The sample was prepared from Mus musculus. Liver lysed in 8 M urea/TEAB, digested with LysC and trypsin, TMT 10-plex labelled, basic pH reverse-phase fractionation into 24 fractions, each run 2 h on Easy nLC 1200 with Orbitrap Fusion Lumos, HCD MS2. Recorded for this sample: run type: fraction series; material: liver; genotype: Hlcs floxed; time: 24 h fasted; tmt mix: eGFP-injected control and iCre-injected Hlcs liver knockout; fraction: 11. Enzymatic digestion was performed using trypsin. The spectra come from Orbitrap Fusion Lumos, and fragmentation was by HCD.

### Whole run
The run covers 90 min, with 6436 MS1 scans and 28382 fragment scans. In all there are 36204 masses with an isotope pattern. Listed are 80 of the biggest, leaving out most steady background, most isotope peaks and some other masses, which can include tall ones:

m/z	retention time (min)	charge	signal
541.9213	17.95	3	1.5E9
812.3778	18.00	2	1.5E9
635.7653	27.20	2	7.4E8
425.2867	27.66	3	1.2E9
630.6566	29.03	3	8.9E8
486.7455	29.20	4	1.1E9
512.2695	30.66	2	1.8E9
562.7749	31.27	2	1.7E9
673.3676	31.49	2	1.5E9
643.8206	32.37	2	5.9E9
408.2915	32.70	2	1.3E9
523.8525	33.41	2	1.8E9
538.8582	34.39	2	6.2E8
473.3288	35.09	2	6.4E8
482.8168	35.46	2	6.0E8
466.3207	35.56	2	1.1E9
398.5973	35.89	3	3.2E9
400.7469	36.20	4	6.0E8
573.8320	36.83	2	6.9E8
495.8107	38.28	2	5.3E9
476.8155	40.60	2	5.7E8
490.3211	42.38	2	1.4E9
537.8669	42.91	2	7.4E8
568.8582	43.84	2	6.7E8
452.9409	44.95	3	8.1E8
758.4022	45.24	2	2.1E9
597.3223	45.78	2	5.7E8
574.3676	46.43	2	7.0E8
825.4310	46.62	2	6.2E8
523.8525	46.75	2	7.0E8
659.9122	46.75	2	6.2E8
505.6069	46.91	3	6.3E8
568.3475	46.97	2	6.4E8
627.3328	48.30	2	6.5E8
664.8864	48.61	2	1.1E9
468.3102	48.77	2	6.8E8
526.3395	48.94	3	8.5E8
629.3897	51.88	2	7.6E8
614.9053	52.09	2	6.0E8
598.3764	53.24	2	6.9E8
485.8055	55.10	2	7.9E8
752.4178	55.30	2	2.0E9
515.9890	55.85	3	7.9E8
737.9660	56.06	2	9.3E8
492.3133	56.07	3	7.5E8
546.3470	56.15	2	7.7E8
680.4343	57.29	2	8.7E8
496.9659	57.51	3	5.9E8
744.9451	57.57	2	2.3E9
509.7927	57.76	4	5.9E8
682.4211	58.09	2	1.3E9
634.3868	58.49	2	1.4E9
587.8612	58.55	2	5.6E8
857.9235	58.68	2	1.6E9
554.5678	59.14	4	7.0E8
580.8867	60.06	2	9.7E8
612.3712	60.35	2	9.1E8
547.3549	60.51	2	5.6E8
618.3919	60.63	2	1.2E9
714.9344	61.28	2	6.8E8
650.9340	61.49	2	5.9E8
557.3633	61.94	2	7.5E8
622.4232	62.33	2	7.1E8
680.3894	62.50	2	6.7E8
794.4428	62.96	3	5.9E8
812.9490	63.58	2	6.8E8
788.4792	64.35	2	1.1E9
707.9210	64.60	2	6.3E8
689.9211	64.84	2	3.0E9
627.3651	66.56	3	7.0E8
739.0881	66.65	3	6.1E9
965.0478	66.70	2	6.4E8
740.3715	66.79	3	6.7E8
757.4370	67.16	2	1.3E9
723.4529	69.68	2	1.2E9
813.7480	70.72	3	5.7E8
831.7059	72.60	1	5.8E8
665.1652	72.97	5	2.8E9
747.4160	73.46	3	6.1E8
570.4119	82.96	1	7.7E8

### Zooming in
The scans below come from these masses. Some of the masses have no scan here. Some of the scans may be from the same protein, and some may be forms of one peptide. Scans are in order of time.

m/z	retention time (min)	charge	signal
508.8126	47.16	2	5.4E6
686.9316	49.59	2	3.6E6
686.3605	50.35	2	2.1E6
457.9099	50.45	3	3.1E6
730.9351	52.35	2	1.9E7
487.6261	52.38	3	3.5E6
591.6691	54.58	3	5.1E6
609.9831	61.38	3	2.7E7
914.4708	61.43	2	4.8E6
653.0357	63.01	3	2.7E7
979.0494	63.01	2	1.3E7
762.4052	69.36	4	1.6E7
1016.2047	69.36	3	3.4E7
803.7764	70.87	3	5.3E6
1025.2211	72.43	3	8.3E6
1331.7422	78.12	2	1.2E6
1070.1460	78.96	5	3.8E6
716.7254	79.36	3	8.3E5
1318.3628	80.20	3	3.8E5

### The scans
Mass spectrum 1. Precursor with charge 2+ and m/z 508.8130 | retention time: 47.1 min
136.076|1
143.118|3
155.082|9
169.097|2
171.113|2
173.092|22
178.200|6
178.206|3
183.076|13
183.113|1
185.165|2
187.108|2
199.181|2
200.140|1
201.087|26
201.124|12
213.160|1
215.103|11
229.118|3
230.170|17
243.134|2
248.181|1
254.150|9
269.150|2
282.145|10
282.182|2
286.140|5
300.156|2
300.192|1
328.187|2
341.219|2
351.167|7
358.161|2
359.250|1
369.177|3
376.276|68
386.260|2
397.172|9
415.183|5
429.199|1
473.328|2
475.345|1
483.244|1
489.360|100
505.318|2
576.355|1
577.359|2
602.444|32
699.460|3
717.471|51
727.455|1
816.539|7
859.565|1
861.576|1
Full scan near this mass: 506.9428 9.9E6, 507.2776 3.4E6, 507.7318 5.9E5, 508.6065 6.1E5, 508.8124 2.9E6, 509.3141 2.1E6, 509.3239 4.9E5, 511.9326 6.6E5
Assigned peaks: 489.36 [y(2)], 376.28 [y(1)], 717.47 [y(4)], 602.44 [y(3)], 201.09 [b(2)], 173.09 [a(2)], 230.17 [whole tag], 183.08 [b(2)-H2O], 201.12 [internal DI-CO], 215.10 [internal VD], 282.15 [b(3)-H2O], 397.17 [b(4)-H2O], 816.54 [y(5)], 415.18 [b(4)], 286.14 [internal AVD], 143.12 [internal AV-CO], 229.12 [internal DI], 699.46 [y(4)-H2O], 300.16 [b(3)], 187.11 [internal VD-CO], 171.11 [internal AV], 328.19 [internal VDI], 359.25 [y(1)-NH3]
Proposed peptide: EAVDILK[+229.1629] - 98%
Protein: Adenosine deaminase (Ada, P03958)

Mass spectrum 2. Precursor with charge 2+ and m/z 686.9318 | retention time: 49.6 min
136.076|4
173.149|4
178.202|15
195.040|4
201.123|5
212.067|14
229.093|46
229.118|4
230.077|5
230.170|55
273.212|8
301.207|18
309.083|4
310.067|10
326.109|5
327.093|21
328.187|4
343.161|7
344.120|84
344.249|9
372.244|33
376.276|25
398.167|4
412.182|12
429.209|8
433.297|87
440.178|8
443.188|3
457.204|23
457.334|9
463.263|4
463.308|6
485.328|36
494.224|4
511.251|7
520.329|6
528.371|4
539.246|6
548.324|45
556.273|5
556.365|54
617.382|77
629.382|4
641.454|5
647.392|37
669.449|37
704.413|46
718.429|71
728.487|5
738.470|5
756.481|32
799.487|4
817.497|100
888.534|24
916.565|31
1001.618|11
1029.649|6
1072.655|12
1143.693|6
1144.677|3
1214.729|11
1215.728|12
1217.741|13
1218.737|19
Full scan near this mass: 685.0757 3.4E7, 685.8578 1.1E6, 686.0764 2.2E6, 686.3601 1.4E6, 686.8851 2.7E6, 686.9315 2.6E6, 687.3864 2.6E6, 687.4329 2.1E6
Assigned peaks: 817.50 [y(5)], 230.17 [whole tag], 556.37 [b(3)], 704.41 [y(4)], 669.45 [b(4)], 916.57 [y(6)], 376.28 [y(1)], 1029.65 [y(7)], 641.45 [a(4)], 528.37 [a(3)], 799.49 [y(5)-H2O]
Proposed peptide: [+229.1629]-NLVLQEAK[+229.1629] - 70%; else another sequence or form - 30%
Protein: Zinc finger, C3H1-type containing (Zfc3h1, B2RT41), if the peptide is right

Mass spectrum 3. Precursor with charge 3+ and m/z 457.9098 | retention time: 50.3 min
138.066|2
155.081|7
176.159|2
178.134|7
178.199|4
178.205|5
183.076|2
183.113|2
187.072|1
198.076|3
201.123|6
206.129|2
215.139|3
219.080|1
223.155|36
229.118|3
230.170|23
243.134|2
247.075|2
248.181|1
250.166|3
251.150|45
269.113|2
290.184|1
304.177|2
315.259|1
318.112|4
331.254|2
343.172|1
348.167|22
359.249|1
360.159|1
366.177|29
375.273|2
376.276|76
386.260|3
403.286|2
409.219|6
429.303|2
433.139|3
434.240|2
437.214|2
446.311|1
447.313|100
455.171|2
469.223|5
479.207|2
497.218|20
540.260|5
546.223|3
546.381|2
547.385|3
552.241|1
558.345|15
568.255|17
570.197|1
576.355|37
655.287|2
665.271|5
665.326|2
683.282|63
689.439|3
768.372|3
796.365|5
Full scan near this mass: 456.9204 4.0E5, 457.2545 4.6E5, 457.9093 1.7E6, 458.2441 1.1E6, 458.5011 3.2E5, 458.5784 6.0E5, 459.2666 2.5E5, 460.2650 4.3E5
Assigned peaks: 447.31 [y(2)], 376.28 [y(1)], 683.28 [b(6)], 251.15 [b(2)], 576.36 [y(3)], 223.16 [a(2)], 366.18 [b(3)], 230.17 [whole tag], 348.17 [b(3)-H2O], 497.22 [b(4)], 568.26 [b(5)], 558.35 [y(3)-H2O], 201.12 [internal LD-CO], 665.27 [b(6)-H2O], 469.22 [a(4)], 540.26 [a(5)], 796.37 [b(7)], 318.11 [internal DMA], 768.37 [a(7)], 229.12 [internal LD], 433.14 [internal DMAD], 689.44 [y(4)], 215.14 [internal LE-CO], 655.29 [a(6)], 243.13 [internal LE], 479.21 [b(4)-H2O], 429.30 [y(2)-H2O], 247.08 [internal DM], 219.08 [internal DM-CO], 359.25 [y(1)-NH3], 187.07 [internal AD], 360.16 [internal LDM]
Proposed peptide: HLDMADLEAK[+229.1629] - 99%
Protein: 2-amino-3-ketobutyrate coenzyme A ligase, mitochondrial (Gcat, O88986)

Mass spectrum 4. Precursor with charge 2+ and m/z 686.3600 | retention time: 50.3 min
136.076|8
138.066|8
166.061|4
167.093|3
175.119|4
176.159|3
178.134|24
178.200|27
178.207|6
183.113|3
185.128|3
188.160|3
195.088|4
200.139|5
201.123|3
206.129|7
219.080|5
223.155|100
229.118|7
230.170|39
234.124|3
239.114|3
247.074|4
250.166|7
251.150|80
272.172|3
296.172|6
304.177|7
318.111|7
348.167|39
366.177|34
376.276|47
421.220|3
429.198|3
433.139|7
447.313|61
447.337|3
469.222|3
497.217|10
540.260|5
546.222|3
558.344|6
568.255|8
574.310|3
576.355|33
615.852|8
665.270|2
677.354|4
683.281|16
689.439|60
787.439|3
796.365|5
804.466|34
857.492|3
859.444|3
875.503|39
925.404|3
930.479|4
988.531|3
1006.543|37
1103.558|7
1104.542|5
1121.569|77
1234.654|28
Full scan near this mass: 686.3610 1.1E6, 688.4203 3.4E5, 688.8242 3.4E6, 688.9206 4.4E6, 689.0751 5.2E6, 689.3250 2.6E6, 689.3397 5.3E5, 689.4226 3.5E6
The same neutral mass as scan 3, in a different charge state and at about the same time. The peaks in common include that scan's b(4), b(5), b(6), b(7), y(1), y(2), y(3) and y(4).
Assigned peaks: 223.16 [a(2)], 251.15 [b(2)], 1121.57 [y(8)], 447.31 [y(2)], 689.44 [y(4)], 376.28 [y(1)], 348.17 [b(3)-H2O], 230.17 [whole tag], 875.50 [y(6)], 1006.54 [y(7)], 366.18 [b(3)], 804.47 [y(5)], 576.36 [y(3)], 1234.65 [y(9)], 683.28 [b(6)], 497.22 [b(4)], 568.26 [b(5)], 229.12 [internal LD], 1103.56 [y(8)-H2O], 318.11 [internal DMA], 433.14 [internal DMAD], 558.34 [y(3)-H2O], 219.08 [internal DM-CO], 796.37 [b(7)], 1104.54 [y(8)-NH3], 540.26 [a(5)], 247.07 [internal DM], 677.35 [p-H2O 2+], 201.12 [internal LD-CO], 925.40 [b(8)], 988.53 [y(7)-H2O], 469.22 [a(4)], 857.49 [y(6)-H2O], 787.44 [y(5)-NH3], 429.20 [internal ADLE], 665.27 [b(6)-H2O]
Proposed peptide: HLDMADLEAK[+229.1629] - 99%
Protein: 2-amino-3-ketobutyrate coenzyme A ligase, mitochondrial (Gcat, O88986)

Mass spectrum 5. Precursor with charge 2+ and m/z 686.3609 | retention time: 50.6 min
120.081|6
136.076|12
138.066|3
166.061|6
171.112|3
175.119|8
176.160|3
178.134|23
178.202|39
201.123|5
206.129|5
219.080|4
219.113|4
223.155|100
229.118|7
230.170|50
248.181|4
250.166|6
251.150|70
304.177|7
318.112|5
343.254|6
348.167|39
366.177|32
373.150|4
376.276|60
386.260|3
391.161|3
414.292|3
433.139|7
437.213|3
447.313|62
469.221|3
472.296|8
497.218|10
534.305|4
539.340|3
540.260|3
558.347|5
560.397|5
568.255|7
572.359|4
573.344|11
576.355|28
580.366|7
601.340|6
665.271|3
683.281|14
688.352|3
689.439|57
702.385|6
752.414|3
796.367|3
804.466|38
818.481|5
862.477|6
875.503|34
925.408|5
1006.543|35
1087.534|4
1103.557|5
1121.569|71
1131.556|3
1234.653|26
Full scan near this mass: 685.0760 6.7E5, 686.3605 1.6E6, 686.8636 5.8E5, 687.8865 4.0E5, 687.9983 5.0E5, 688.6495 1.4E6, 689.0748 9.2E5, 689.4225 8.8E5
The same neutral mass as scan 3, at another charge and at about the same time. The peaks in common include that scan's b(4), b(5), b(6), b(7), y(1), y(2), y(3) and y(4).
Assigned peaks: 223.16 [a(2)], 1121.57 [y(8)], 251.15 [b(2)], 447.31 [y(2)], 376.28 [y(1)], 689.44 [y(4)], 230.17 [whole tag], 348.17 [b(3)-H2O], 804.47 [y(5)], 1006.54 [y(7)], 875.50 [y(6)], 366.18 [b(3)], 576.36 [y(3)], 1234.65 [y(9)], 683.28 [b(6)], 497.22 [b(4)], 433.14 [internal DMAD], 568.26 [b(5)], 229.12 [internal LD], 201.12 [internal LD-CO], 318.11 [internal DMA], 558.35 [y(3)-H2O], 1103.56 [y(8)-H2O], 925.41 [b(8)], 796.37 [b(7)], 469.22 [a(4)], 540.26 [a(5)], 665.27 [b(6)-H2O]
Proposed peptide: HLDMADLEAK[+229.1629] - 99%
Protein: 2-amino-3-ketobutyrate coenzyme A ligase, mitochondrial (Gcat, O88986)

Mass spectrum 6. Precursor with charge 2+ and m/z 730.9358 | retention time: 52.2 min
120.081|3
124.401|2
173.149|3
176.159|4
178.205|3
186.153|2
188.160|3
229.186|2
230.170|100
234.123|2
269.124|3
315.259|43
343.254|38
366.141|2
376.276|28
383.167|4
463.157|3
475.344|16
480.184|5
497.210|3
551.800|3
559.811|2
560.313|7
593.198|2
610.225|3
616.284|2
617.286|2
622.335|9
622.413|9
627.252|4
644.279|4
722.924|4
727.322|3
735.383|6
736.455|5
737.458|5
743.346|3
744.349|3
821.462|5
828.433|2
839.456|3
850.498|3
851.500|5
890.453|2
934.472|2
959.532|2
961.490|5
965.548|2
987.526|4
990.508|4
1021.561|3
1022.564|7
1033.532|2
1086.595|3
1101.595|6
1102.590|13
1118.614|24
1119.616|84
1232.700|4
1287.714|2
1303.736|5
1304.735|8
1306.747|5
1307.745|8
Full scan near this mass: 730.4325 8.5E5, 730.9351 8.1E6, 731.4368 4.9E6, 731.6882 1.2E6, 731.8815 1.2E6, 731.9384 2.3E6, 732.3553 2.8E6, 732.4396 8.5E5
Assigned peaks: 230.17 [whole tag], 315.26 [a(1)], 343.25 [b(1)], 376.28 [y(1)], 1118.61 [y(8)], 475.34 [y(2)], 622.41 [y(3)], 1101.60 [y(8)-NH3], 736.46 [y(4)], 383.17 [internal PGNN], 644.28 [internal PGNNNF], 269.12 [internal PGN], 497.21 [internal PGNNN], 1021.56 [y(7)], 850.50 [y(5)], 839.46 [b(6)], 120.08 [imm(F)], 559.81 [y(8) 2+]
Proposed peptide: [+229.1629]-IPGNNNFVK[+229.1629] - 99%
Protein: Glycerol kinase (Gk, Q64516)

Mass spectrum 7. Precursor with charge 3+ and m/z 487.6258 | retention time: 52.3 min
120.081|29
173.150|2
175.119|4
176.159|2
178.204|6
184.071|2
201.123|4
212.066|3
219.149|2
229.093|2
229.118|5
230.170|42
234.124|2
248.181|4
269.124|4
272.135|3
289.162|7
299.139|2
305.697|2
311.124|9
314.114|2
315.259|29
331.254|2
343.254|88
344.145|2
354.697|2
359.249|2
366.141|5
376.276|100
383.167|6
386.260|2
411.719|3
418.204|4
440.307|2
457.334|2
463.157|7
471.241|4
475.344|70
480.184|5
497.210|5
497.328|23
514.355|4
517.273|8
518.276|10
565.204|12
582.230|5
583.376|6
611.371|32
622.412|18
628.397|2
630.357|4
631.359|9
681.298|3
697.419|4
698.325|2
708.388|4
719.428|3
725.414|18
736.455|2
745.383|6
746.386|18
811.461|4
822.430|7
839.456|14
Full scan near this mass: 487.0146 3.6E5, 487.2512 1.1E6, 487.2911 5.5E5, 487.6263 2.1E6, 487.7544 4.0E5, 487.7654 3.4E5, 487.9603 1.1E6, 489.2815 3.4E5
Same neutral mass as scan 6, at another charge and at about the same time. The peaks in common include scan 6's b(1), b(6), y(1), y(2), y(3) and y(4).
Assigned peaks: 376.28 [y(1)], 343.25 [b(1)], 475.34 [y(2)], 230.17 [whole tag], 611.37 [b(4)], 120.08 [imm(F)], 315.26 [a(1)], 497.33 [b(3)], 725.41 [b(5)], 622.41 [y(3)], 839.46 [b(6)], 822.43 [b(6)-NH3], 583.38 [a(4)], 383.17 [internal PGNN], 497.21 [internal PGNNN], 708.39 [b(5)-NH3], 697.42 [a(5)], 811.46 [a(6)], 269.12 [internal PGN], 719.43 [y(4)-NH3], 736.46 [y(4)], 440.31 [b(2)], 229.09 [internal NN], 359.25 [y(1)-NH3], 457.33 [y(2)-H2O]
Proposed peptide: [+229.1629]-IPGNNNFVK[+229.1629] - 99%
Protein: Glycerol kinase (Gk, Q64516)

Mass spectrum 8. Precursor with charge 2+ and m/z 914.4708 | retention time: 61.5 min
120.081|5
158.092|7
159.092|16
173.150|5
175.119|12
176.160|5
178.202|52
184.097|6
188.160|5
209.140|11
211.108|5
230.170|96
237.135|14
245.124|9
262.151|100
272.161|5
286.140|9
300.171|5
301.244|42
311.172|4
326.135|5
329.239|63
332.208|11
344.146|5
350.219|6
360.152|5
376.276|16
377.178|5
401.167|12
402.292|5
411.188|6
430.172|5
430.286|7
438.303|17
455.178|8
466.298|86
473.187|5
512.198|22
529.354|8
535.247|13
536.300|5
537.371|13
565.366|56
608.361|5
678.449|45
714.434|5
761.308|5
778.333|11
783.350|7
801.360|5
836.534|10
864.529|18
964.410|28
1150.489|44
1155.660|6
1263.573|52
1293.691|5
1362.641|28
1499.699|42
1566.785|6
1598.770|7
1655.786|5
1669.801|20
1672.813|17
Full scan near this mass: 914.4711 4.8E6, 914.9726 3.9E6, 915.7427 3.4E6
Assigned peaks: 262.15 [y(2)], 230.17 [whole tag], 466.30 [b(2)], 329.24 [b(1)], 565.37 [b(3)], 1263.57 [y(10)], 678.45 [b(4)], 1150.49 [y(9)], 1499.70 [y(12)], 301.24 [a(1)], 1362.64 [y(11)], 964.41 [y(8)], 864.53 [b(5)], 438.30 [a(2)], 159.09 [imm(W)], 237.14 [internal HV], 537.37 [a(3)], 535.25 [y(5)], 175.12 [y(1)], 209.14 [internal HV-CO], 778.33 [y(7)], 836.53 [a(5)], 245.12 [y(2)-NH3], 158.09 [y(1)-NH3], 1566.79 [b(11)], 350.22 [internal HVL], 761.31 [y(7)-NH3], 377.18 [y(3)], 1293.69 [b(8)], 430.17 [internal WNE], 360.15 [y(3)-NH3], 536.30 [internal HVLW], 300.17 [internal LW]
Proposed peptide: [+229.1629]-VHVLWWNESADSR - 99%
Protein: Protein NipSnap homolog 3B (Nipsnap3b, Q9CQE1)

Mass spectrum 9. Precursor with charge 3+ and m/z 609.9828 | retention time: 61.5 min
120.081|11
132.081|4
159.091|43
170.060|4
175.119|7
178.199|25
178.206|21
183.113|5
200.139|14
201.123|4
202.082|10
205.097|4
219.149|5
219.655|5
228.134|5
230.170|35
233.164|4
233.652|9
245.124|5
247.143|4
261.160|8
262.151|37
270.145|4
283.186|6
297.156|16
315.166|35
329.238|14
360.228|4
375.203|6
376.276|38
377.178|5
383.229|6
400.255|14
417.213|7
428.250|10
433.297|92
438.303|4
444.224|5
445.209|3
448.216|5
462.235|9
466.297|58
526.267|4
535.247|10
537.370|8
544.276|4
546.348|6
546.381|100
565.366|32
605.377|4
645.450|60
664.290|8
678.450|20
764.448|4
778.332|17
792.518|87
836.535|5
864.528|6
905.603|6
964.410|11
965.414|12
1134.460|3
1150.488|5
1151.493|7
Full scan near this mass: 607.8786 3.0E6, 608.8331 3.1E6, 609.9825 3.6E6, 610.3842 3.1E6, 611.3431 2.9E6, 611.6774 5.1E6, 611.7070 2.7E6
The same neutral mass as scan 8, in a different charge state and at about the same time. Shared peaks include that scan's b(5), y(1), y(2), y(3), y(5), y(7), y(8) and y(9).
Assigned peaks: 466.30 [b(2)], 159.09 [imm(W)], 262.15 [y(2)], 230.17 [whole tag], 565.37 [b(3)], 678.45 [b(4)], 778.33 [y(7)], 329.24 [b(1)], 965.41 [y(8) 13C], 964.41 [y(8)], 535.25 [y(5)], 233.65 [b(2) 2+], 664.29 [y(6)], 537.37 [a(3)], 175.12 [y(1)], 283.19 [b(3) 2+], 864.53 [b(5)], 377.18 [y(3)], 245.12 [y(2)-NH3], 448.22 [y(4)], 836.54 [a(5)], 1150.49 [y(9)], 438.30 [a(2)]
Proposed peptide: [+229.1629]-VHVLWWNESADSR - 99%
Protein: Protein NipSnap homolog 3B (Nipsnap3b, Q9CQE1)

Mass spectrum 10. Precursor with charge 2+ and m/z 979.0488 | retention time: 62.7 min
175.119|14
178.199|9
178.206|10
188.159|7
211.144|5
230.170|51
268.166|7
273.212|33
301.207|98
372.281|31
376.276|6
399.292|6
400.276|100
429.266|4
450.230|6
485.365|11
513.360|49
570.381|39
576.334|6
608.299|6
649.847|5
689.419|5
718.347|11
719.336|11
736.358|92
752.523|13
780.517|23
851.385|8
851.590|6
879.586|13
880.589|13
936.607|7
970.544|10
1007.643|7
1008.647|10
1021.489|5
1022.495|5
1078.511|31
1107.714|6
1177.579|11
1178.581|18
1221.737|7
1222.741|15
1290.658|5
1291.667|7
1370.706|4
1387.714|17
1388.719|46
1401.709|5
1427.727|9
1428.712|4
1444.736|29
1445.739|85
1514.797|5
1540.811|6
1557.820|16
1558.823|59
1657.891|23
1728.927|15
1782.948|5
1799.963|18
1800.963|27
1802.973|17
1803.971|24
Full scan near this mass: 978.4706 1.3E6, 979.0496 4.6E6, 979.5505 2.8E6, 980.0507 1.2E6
Assigned peaks: 400.28 [b(2)], 301.21 [b(1)], 736.36 [y(7)], 230.17 [whole tag], 513.36 [b(3)], 570.38 [b(4)], 273.21 [a(1)], 372.28 [a(2)], 1078.51 [y(11)], 1444.74 [y(15)], 780.52 [b(6)], 1387.71 [y(14)], 1557.82 [y(16)], 175.12 [y(1)], 880.59 [b(7) 13C], 752.52 [a(6)], 879.59 [b(7)], 719.34 [y(7)-NH3], 718.35 [y(7)-H2O], 485.37 [a(3)], 1177.58 [y(12)], 851.39 [y(8)], 1007.64 [b(9)], 1291.67 [y(13) 13C], 1221.74 [b(11)], 936.61 [b(8)], 268.17 [internal LGP], 450.23 [y(4)], 608.30 [y(6)], 851.59 [a(7)], 211.14 [internal PL], 1290.66 [y(13)], 1022.50 [y(10) 13C], 1021.49 [y(10)]
Proposed peptide: [+229.1629]-AVLGPLVGAVDQGTSSTR - 99%
Protein: Glycerol kinase (Gk, Q64516)

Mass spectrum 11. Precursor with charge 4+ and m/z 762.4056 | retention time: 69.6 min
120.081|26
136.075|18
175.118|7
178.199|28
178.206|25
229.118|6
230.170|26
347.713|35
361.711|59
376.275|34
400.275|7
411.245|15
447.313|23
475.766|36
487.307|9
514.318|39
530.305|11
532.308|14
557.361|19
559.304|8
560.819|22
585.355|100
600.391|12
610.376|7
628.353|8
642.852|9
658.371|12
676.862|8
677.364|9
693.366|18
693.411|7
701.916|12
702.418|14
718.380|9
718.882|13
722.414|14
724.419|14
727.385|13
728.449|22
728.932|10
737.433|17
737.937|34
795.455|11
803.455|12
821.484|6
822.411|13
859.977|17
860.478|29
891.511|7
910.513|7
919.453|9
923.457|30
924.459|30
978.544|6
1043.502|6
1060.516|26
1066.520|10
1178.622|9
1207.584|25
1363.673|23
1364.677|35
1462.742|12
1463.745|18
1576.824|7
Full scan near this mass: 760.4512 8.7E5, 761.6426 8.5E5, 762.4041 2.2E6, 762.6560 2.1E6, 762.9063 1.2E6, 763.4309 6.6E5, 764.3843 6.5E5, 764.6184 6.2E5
Assigned peaks: 585.36 [b(4)], 361.71 [b(5) 2+], 514.32 [b(3)], 475.77 [b(7) 2+], 1364.68 [y(12) 13C], 924.46 [y(8) 13C], 923.46 [y(8)], 230.17 [whole tag], 1060.52 [y(9)], 120.08 [imm(F)], 1207.58 [y(10)], 1363.67 [y(12)], 560.82 [b(9) 2+], 557.36 [a(4)], 136.08 [imm(Y)], 1463.75 [y(13) 13C], 693.37 [y(6)], 411.25 [b(6) 2+], 722.41 [b(5)], 532.31 [b(8) 2+], 727.39 [b(12)-H2O 2+], 822.41 [y(7)], 1462.74 [y(13)], 530.31 [y(5)], 677.36 [b(11)-H2O 2+ 13C], 676.86 [b(11)-H2O 2+], 400.28 [b(2)], 175.12 [y(1)], 821.48 [b(6)], 229.12 [internal VE]
Proposed peptide: [+229.1629]-AVNAHVELGYSTLVGVFHTEYGALNR - 99%
Protein: Protein NipSnap homolog 3B (Nipsnap3b, Q9CQE1)

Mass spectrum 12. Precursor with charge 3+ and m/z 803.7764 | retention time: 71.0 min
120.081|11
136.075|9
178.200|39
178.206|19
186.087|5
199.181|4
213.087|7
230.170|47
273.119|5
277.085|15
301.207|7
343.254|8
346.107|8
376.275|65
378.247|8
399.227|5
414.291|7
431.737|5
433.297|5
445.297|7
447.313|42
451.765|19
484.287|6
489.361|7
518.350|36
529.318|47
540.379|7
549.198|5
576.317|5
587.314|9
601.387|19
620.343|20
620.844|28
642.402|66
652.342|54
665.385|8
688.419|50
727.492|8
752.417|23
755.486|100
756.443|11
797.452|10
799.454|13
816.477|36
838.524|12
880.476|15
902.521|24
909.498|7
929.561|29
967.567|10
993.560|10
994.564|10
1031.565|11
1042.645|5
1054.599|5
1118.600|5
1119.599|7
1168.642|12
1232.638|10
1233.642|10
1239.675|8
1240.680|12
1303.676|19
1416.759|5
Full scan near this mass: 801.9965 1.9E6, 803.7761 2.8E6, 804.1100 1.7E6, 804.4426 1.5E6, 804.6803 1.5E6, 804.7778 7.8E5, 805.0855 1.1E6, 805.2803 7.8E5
Assigned peaks: 755.49 [b(5)], 642.40 [b(4)], 376.28 [y(1)], 688.42 [y(5)-CH4SO], 230.17 [whole tag], 529.32 [b(3)], 447.31 [y(2)], 816.48 [y(6)-CH4SO], 518.35 [y(3)], 929.56 [y(7)-CH4SO], 902.52 [b(6)], 752.42 [y(5)], 1303.68 [b(10)], 601.39 [y(4)-CH4SO], 277.09 [internal M[+15.9949]E], 880.48 [y(6)], 838.52 [b(6)-CH4SO], 1240.68 [b(10)-CH4SO 13C], 1168.64 [b(9)-CH4SO], 1031.57 [b(7)], 994.56 [y(7) 13C], 967.57 [b(7)-CH4SO], 1233.64 [b(9) 13C], 1232.64 [b(9)], 993.56 [y(7)], 1239.68 [b(10)-CH4SO], 727.49 [a(5)], 665.39 [y(4)], 414.29 [b(2)], 301.21 [b(1)], 431.74 [y(6)-H2O 2+], 273.12 [internal SNA], 1042.65 [y(8)-CH4SO], 1054.60 [b(8)-CH4SO], 186.09 [internal NA], 1118.60 [b(8)], 1416.76 [b(11)]
Proposed peptide: [+229.1629]-ALDLLM[+15.9949]ESNAIIQSM[+15.9949]AAK[+229.1629] - 99%
Protein: 2-amino-3-ketobutyrate coenzyme A ligase, mitochondrial (Gcat, O88986)

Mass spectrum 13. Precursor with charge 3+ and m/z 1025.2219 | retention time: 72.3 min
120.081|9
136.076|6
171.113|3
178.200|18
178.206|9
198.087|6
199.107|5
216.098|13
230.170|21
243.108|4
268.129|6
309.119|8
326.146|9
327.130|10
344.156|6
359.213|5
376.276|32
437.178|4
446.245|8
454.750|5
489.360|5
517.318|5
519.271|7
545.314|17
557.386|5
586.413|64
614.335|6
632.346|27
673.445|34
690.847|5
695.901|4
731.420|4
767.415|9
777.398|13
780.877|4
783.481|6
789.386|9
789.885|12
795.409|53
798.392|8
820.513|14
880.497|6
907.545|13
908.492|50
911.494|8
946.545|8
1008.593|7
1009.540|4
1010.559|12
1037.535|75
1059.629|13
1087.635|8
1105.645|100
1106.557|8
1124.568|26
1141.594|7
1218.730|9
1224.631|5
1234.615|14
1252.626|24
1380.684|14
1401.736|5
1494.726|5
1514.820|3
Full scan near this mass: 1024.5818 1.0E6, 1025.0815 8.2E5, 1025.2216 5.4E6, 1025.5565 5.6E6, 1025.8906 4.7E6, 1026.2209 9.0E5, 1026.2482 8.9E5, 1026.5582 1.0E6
Assigned peaks: 1105.65 [y(8)], 1037.54 [b(7)], 586.41 [y(3)], 795.41 [b(5)], 908.49 [b(6)], 673.45 [y(4)], 376.28 [y(1)], 632.35 [b(4)], 1124.57 [b(8)], 1252.63 [b(9)], 230.17 [whole tag], 545.31 [b(3)], 1234.62 [b(9)-H2O], 1380.68 [b(10)], 820.51 [y(5)], 777.40 [b(5)-H2O], 907.55 [y(6)], 216.10 [internal SQ], 1010.56 [y(16)-NH3 2+], 326.15 [internal SQQ-H2O], 1218.73 [y(9)], 767.42 [a(5)], 120.08 [imm(F)], 1106.56 [b(8)-H2O], 446.25 [b(2)], 1087.64 [y(8)-H2O], 1008.59 [y(7)], 614.34 [b(4)-H2O], 136.08 [imm(Y)], 880.50 [a(6)], 198.09 [internal SQ-H2O], 344.16 [internal SQQ], 517.32 [a(3)], 489.36 [y(2)], 359.21 [b(1)], 1224.63 [a(9)], 1494.73 [b(11)], 199.11 [internal PT], 1009.54 [a(7)], 243.11 [internal QN], 171.11 [internal PT-CO]
Proposed peptide: [+229.1629]-ESVSYLESQQNTFLIPTSFSPLK[+229.1629] - 99%
Protein: Protein NipSnap homolog 3B (Nipsnap3b, Q9CQE1)
Likely co-fragmented peptide: [+229.1629]-LTLPEYLPPHAVIYIDVPVPEVQSR [z=3] - 557.39 [b(3)], 783.48 [b(5)], 911.49 [y(8)], 946.55 [b(6)], 1059.63 [b(7)], 1401.74 [y(12)], 1514.82 [y(13)]

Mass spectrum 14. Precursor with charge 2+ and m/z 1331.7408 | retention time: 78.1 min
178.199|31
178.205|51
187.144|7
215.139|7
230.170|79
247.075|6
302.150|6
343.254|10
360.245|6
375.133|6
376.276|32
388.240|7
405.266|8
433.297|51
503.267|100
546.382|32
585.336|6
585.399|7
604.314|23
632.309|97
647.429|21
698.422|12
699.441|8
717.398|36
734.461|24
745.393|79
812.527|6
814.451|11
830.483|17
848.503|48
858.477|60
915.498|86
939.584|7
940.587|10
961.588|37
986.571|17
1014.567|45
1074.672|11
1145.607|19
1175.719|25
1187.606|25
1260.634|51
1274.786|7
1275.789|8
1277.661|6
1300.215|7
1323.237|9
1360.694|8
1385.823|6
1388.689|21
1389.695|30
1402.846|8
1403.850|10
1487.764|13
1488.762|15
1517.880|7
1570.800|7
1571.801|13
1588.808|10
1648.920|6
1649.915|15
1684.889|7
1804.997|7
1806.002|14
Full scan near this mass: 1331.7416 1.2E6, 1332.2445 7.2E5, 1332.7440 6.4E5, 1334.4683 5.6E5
Assigned peaks: 503.27 [b(3)], 632.31 [b(4)], 915.50 [b(7)], 230.17 [whole tag], 745.39 [b(5)], 858.48 [b(6)], 1260.63 [b(10)], 433.30 [y(2)], 848.50 [y(6)], 1014.57 [b(8)], 961.59 [y(7)], 717.40 [a(5)], 546.38 [y(3)], 376.28 [y(1)], 1389.70 [b(11) 13C], 1175.72 [y(9)], 734.46 [y(5)], 604.31 [a(4)], 647.43 [y(4)], 1388.69 [b(11)], 1145.61 [b(9)], 830.48 [a(6)], 986.57 [a(8)], 1488.76 [b(12) 13C], 1806.00 [y(15) 13C], 1487.76 [b(12)], 1571.80 [b(13)-H2O 13C], 1074.67 [y(8)], 1588.81 [b(13)], 1403.85 [y(11) 13C], 1323.24 [p-NH3 2+], 1402.85 [y(11)], 1275.79 [y(10) 13C], 1360.69 [a(11)], 1570.80 [b(13)-H2O], 1274.79 [y(10)], 1805.00 [y(15)], 1517.88 [y(12)], 388.24 [b(2)], 187.14 [internal TI-CO], 215.14 [internal TI], 360.25 [a(2)], 1385.82 [y(11)-NH3], 375.13 [internal MDQ], 1648.92 [y(13)], 247.08 [internal MD]
Proposed peptide: [+229.1629]-GTDELLGVMDQVTIINSTLGK[+229.1629] - 99%
Protein: 2-amino-3-ketobutyrate coenzyme A ligase, mitochondrial (Gcat, O88986)

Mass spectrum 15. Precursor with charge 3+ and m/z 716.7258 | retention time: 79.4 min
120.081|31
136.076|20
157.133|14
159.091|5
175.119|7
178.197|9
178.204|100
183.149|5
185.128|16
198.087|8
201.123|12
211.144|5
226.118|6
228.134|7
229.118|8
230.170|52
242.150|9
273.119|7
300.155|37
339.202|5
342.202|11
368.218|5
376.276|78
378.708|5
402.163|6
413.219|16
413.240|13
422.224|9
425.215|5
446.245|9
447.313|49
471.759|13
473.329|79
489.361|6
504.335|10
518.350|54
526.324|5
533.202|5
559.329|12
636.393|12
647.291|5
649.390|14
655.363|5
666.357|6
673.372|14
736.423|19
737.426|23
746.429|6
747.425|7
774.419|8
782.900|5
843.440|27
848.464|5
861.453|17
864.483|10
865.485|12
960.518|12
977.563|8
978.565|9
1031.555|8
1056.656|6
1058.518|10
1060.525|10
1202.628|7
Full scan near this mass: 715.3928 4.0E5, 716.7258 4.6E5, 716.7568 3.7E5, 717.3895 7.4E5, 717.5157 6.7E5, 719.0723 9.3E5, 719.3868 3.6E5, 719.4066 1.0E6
Compared with scan 12, this peptide measures about 261.15 Da lighter. Shared peaks include scan 12's y(1), y(2) and y(3).
Assigned peaks: 376.28 [y(1)], 518.35 [y(3)], 230.17 [whole tag], 447.31 [y(2)], 300.16 [b(3)], 736.42 [y(5)], 185.13 [b(2)], 157.13 [a(2)], 673.37 [y(11)-NH3 2+], 649.39 [y(4)], 413.24 [b(4)], 342.20 [internal LDL], 1058.52 [b(10)], 864.48 [y(6)], 977.56 [y(7)], 273.12 [internal SNA], 402.16 [internal ESNA], 526.32 [b(5)]
Proposed peptide: ALDLLMESNAIIQSMAAK[+229.1629] - 99%
Protein: 2-amino-3-ketobutyrate coenzyme A ligase, mitochondrial (Gcat, O88986)

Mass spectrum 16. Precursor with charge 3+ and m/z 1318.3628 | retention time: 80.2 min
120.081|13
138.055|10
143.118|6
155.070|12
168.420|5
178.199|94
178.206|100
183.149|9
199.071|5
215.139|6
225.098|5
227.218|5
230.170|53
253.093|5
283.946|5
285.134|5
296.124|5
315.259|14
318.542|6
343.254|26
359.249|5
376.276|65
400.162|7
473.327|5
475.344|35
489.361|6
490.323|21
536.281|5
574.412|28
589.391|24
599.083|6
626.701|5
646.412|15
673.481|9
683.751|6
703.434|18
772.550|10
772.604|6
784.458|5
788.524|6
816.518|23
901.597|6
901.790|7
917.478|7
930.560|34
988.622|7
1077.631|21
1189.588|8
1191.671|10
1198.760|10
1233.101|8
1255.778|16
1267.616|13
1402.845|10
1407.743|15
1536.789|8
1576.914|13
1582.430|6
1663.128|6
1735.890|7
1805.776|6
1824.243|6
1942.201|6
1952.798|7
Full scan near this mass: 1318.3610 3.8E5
Assigned peaks: 376.28 [y(1)], 230.17 [whole tag], 475.34 [y(2)], 930.56 [b(7)], 574.41 [y(3)], 343.25 [b(1)], 589.39 [b(3)], 816.52 [b(6)], 1077.63 [b(8)], 490.32 [b(2)], 703.43 [b(5)], 1255.78 [y(10)], 1407.74 [b(11)], 646.41 [b(4)], 315.26 [a(1)], 120.08 [imm(F)], 1576.91 [y(13)], 772.55 [y(5)], 1198.76 [y(9)], 1191.67 [b(9)], 1402.85 [y(11)], 673.48 [y(4)], 1536.79 [b(12)], 400.16 [internal DHF], 1735.89 [b(14)], 988.62 [y(7)], 901.60 [y(6)], 788.52 [a(6)], 285.13 [internal HF], 225.10 [internal DH-CO], 253.09 [internal DH], 359.25 [y(1)-NH3]
Proposed peptide: [+229.1629]-LFVGGLNFNTDEQALEDHFSSFGPISEVVVVK[+229.1629] - 99%
Protein: RNA-binding protein 3 (Rbm3, O89086)

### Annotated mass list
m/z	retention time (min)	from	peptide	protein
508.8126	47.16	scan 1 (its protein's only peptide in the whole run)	EAVDILK[+229.1629]	Ada (rests on one peptide)
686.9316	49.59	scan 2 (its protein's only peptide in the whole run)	[+229.1629]-NLVLQEAK[+229.1629] (uncertain)	Zfc3h1, if the peptide is right (rests on one peptide)
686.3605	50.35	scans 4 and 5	HLDMADLEAK[+229.1629]	Gcat
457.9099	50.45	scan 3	HLDMADLEAK[+229.1629]	Gcat
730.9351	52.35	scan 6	[+229.1629]-IPGNNNFVK[+229.1629]	Gk
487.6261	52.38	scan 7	[+229.1629]-IPGNNNFVK[+229.1629]	Gk
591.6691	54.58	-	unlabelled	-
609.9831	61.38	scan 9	[+229.1629]-VHVLWWNESADSR	Nipsnap3b
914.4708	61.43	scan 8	[+229.1629]-VHVLWWNESADSR	Nipsnap3b
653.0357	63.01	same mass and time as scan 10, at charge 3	[+229.1629]-AVLGPLVGAVDQGTSSTR	Gk
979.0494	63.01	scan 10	[+229.1629]-AVLGPLVGAVDQGTSSTR	Gk
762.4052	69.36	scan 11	[+229.1629]-AVNAHVELGYSTLVGVFHTEYGALNR	Nipsnap3b
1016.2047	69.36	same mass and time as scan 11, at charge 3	[+229.1629]-AVNAHVELGYSTLVGVFHTEYGALNR	Nipsnap3b
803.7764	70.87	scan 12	[+229.1629]-ALDLLM[+15.9949]ESNAIIQSM[+15.9949]AAK[+229.1629]	Gcat
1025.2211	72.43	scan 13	[+229.1629]-ESVSYLESQQNTFLIPTSFSPLK[+229.1629]	Nipsnap3b
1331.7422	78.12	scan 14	[+229.1629]-GTDELLGVMDQVTIINSTLGK[+229.1629]	Gcat
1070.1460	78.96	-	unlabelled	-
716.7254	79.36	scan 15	ALDLLMESNAIIQSMAAK[+229.1629]	Gcat
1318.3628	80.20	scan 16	[+229.1629]-LFVGGLNFNTDEQALEDHFSSFGPISEVVVVK[+229.1629]	Rbm3

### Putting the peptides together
- Scans 3, 4, 5, 12, 14 and 15: 3 peptides of 2-amino-3-ketobutyrate coenzyme A ligase, mitochondrial (Gcat, O88986). These scans cover residues 175-184, 242-262 and 306-323 of its 416 residues.
- Scans 6, 7 and 10: 2 peptides of Glycerol kinase (Gk, Q64516). These scans cover residues 7-24 and 130-138 of its 559 residues.
- Scans 8, 9, 11 and 13: 3 peptides of Protein NipSnap homolog 3B (Nipsnap3b, Q9CQE1). These scans cover residues 168-206 and 225-247 of its 247 residues.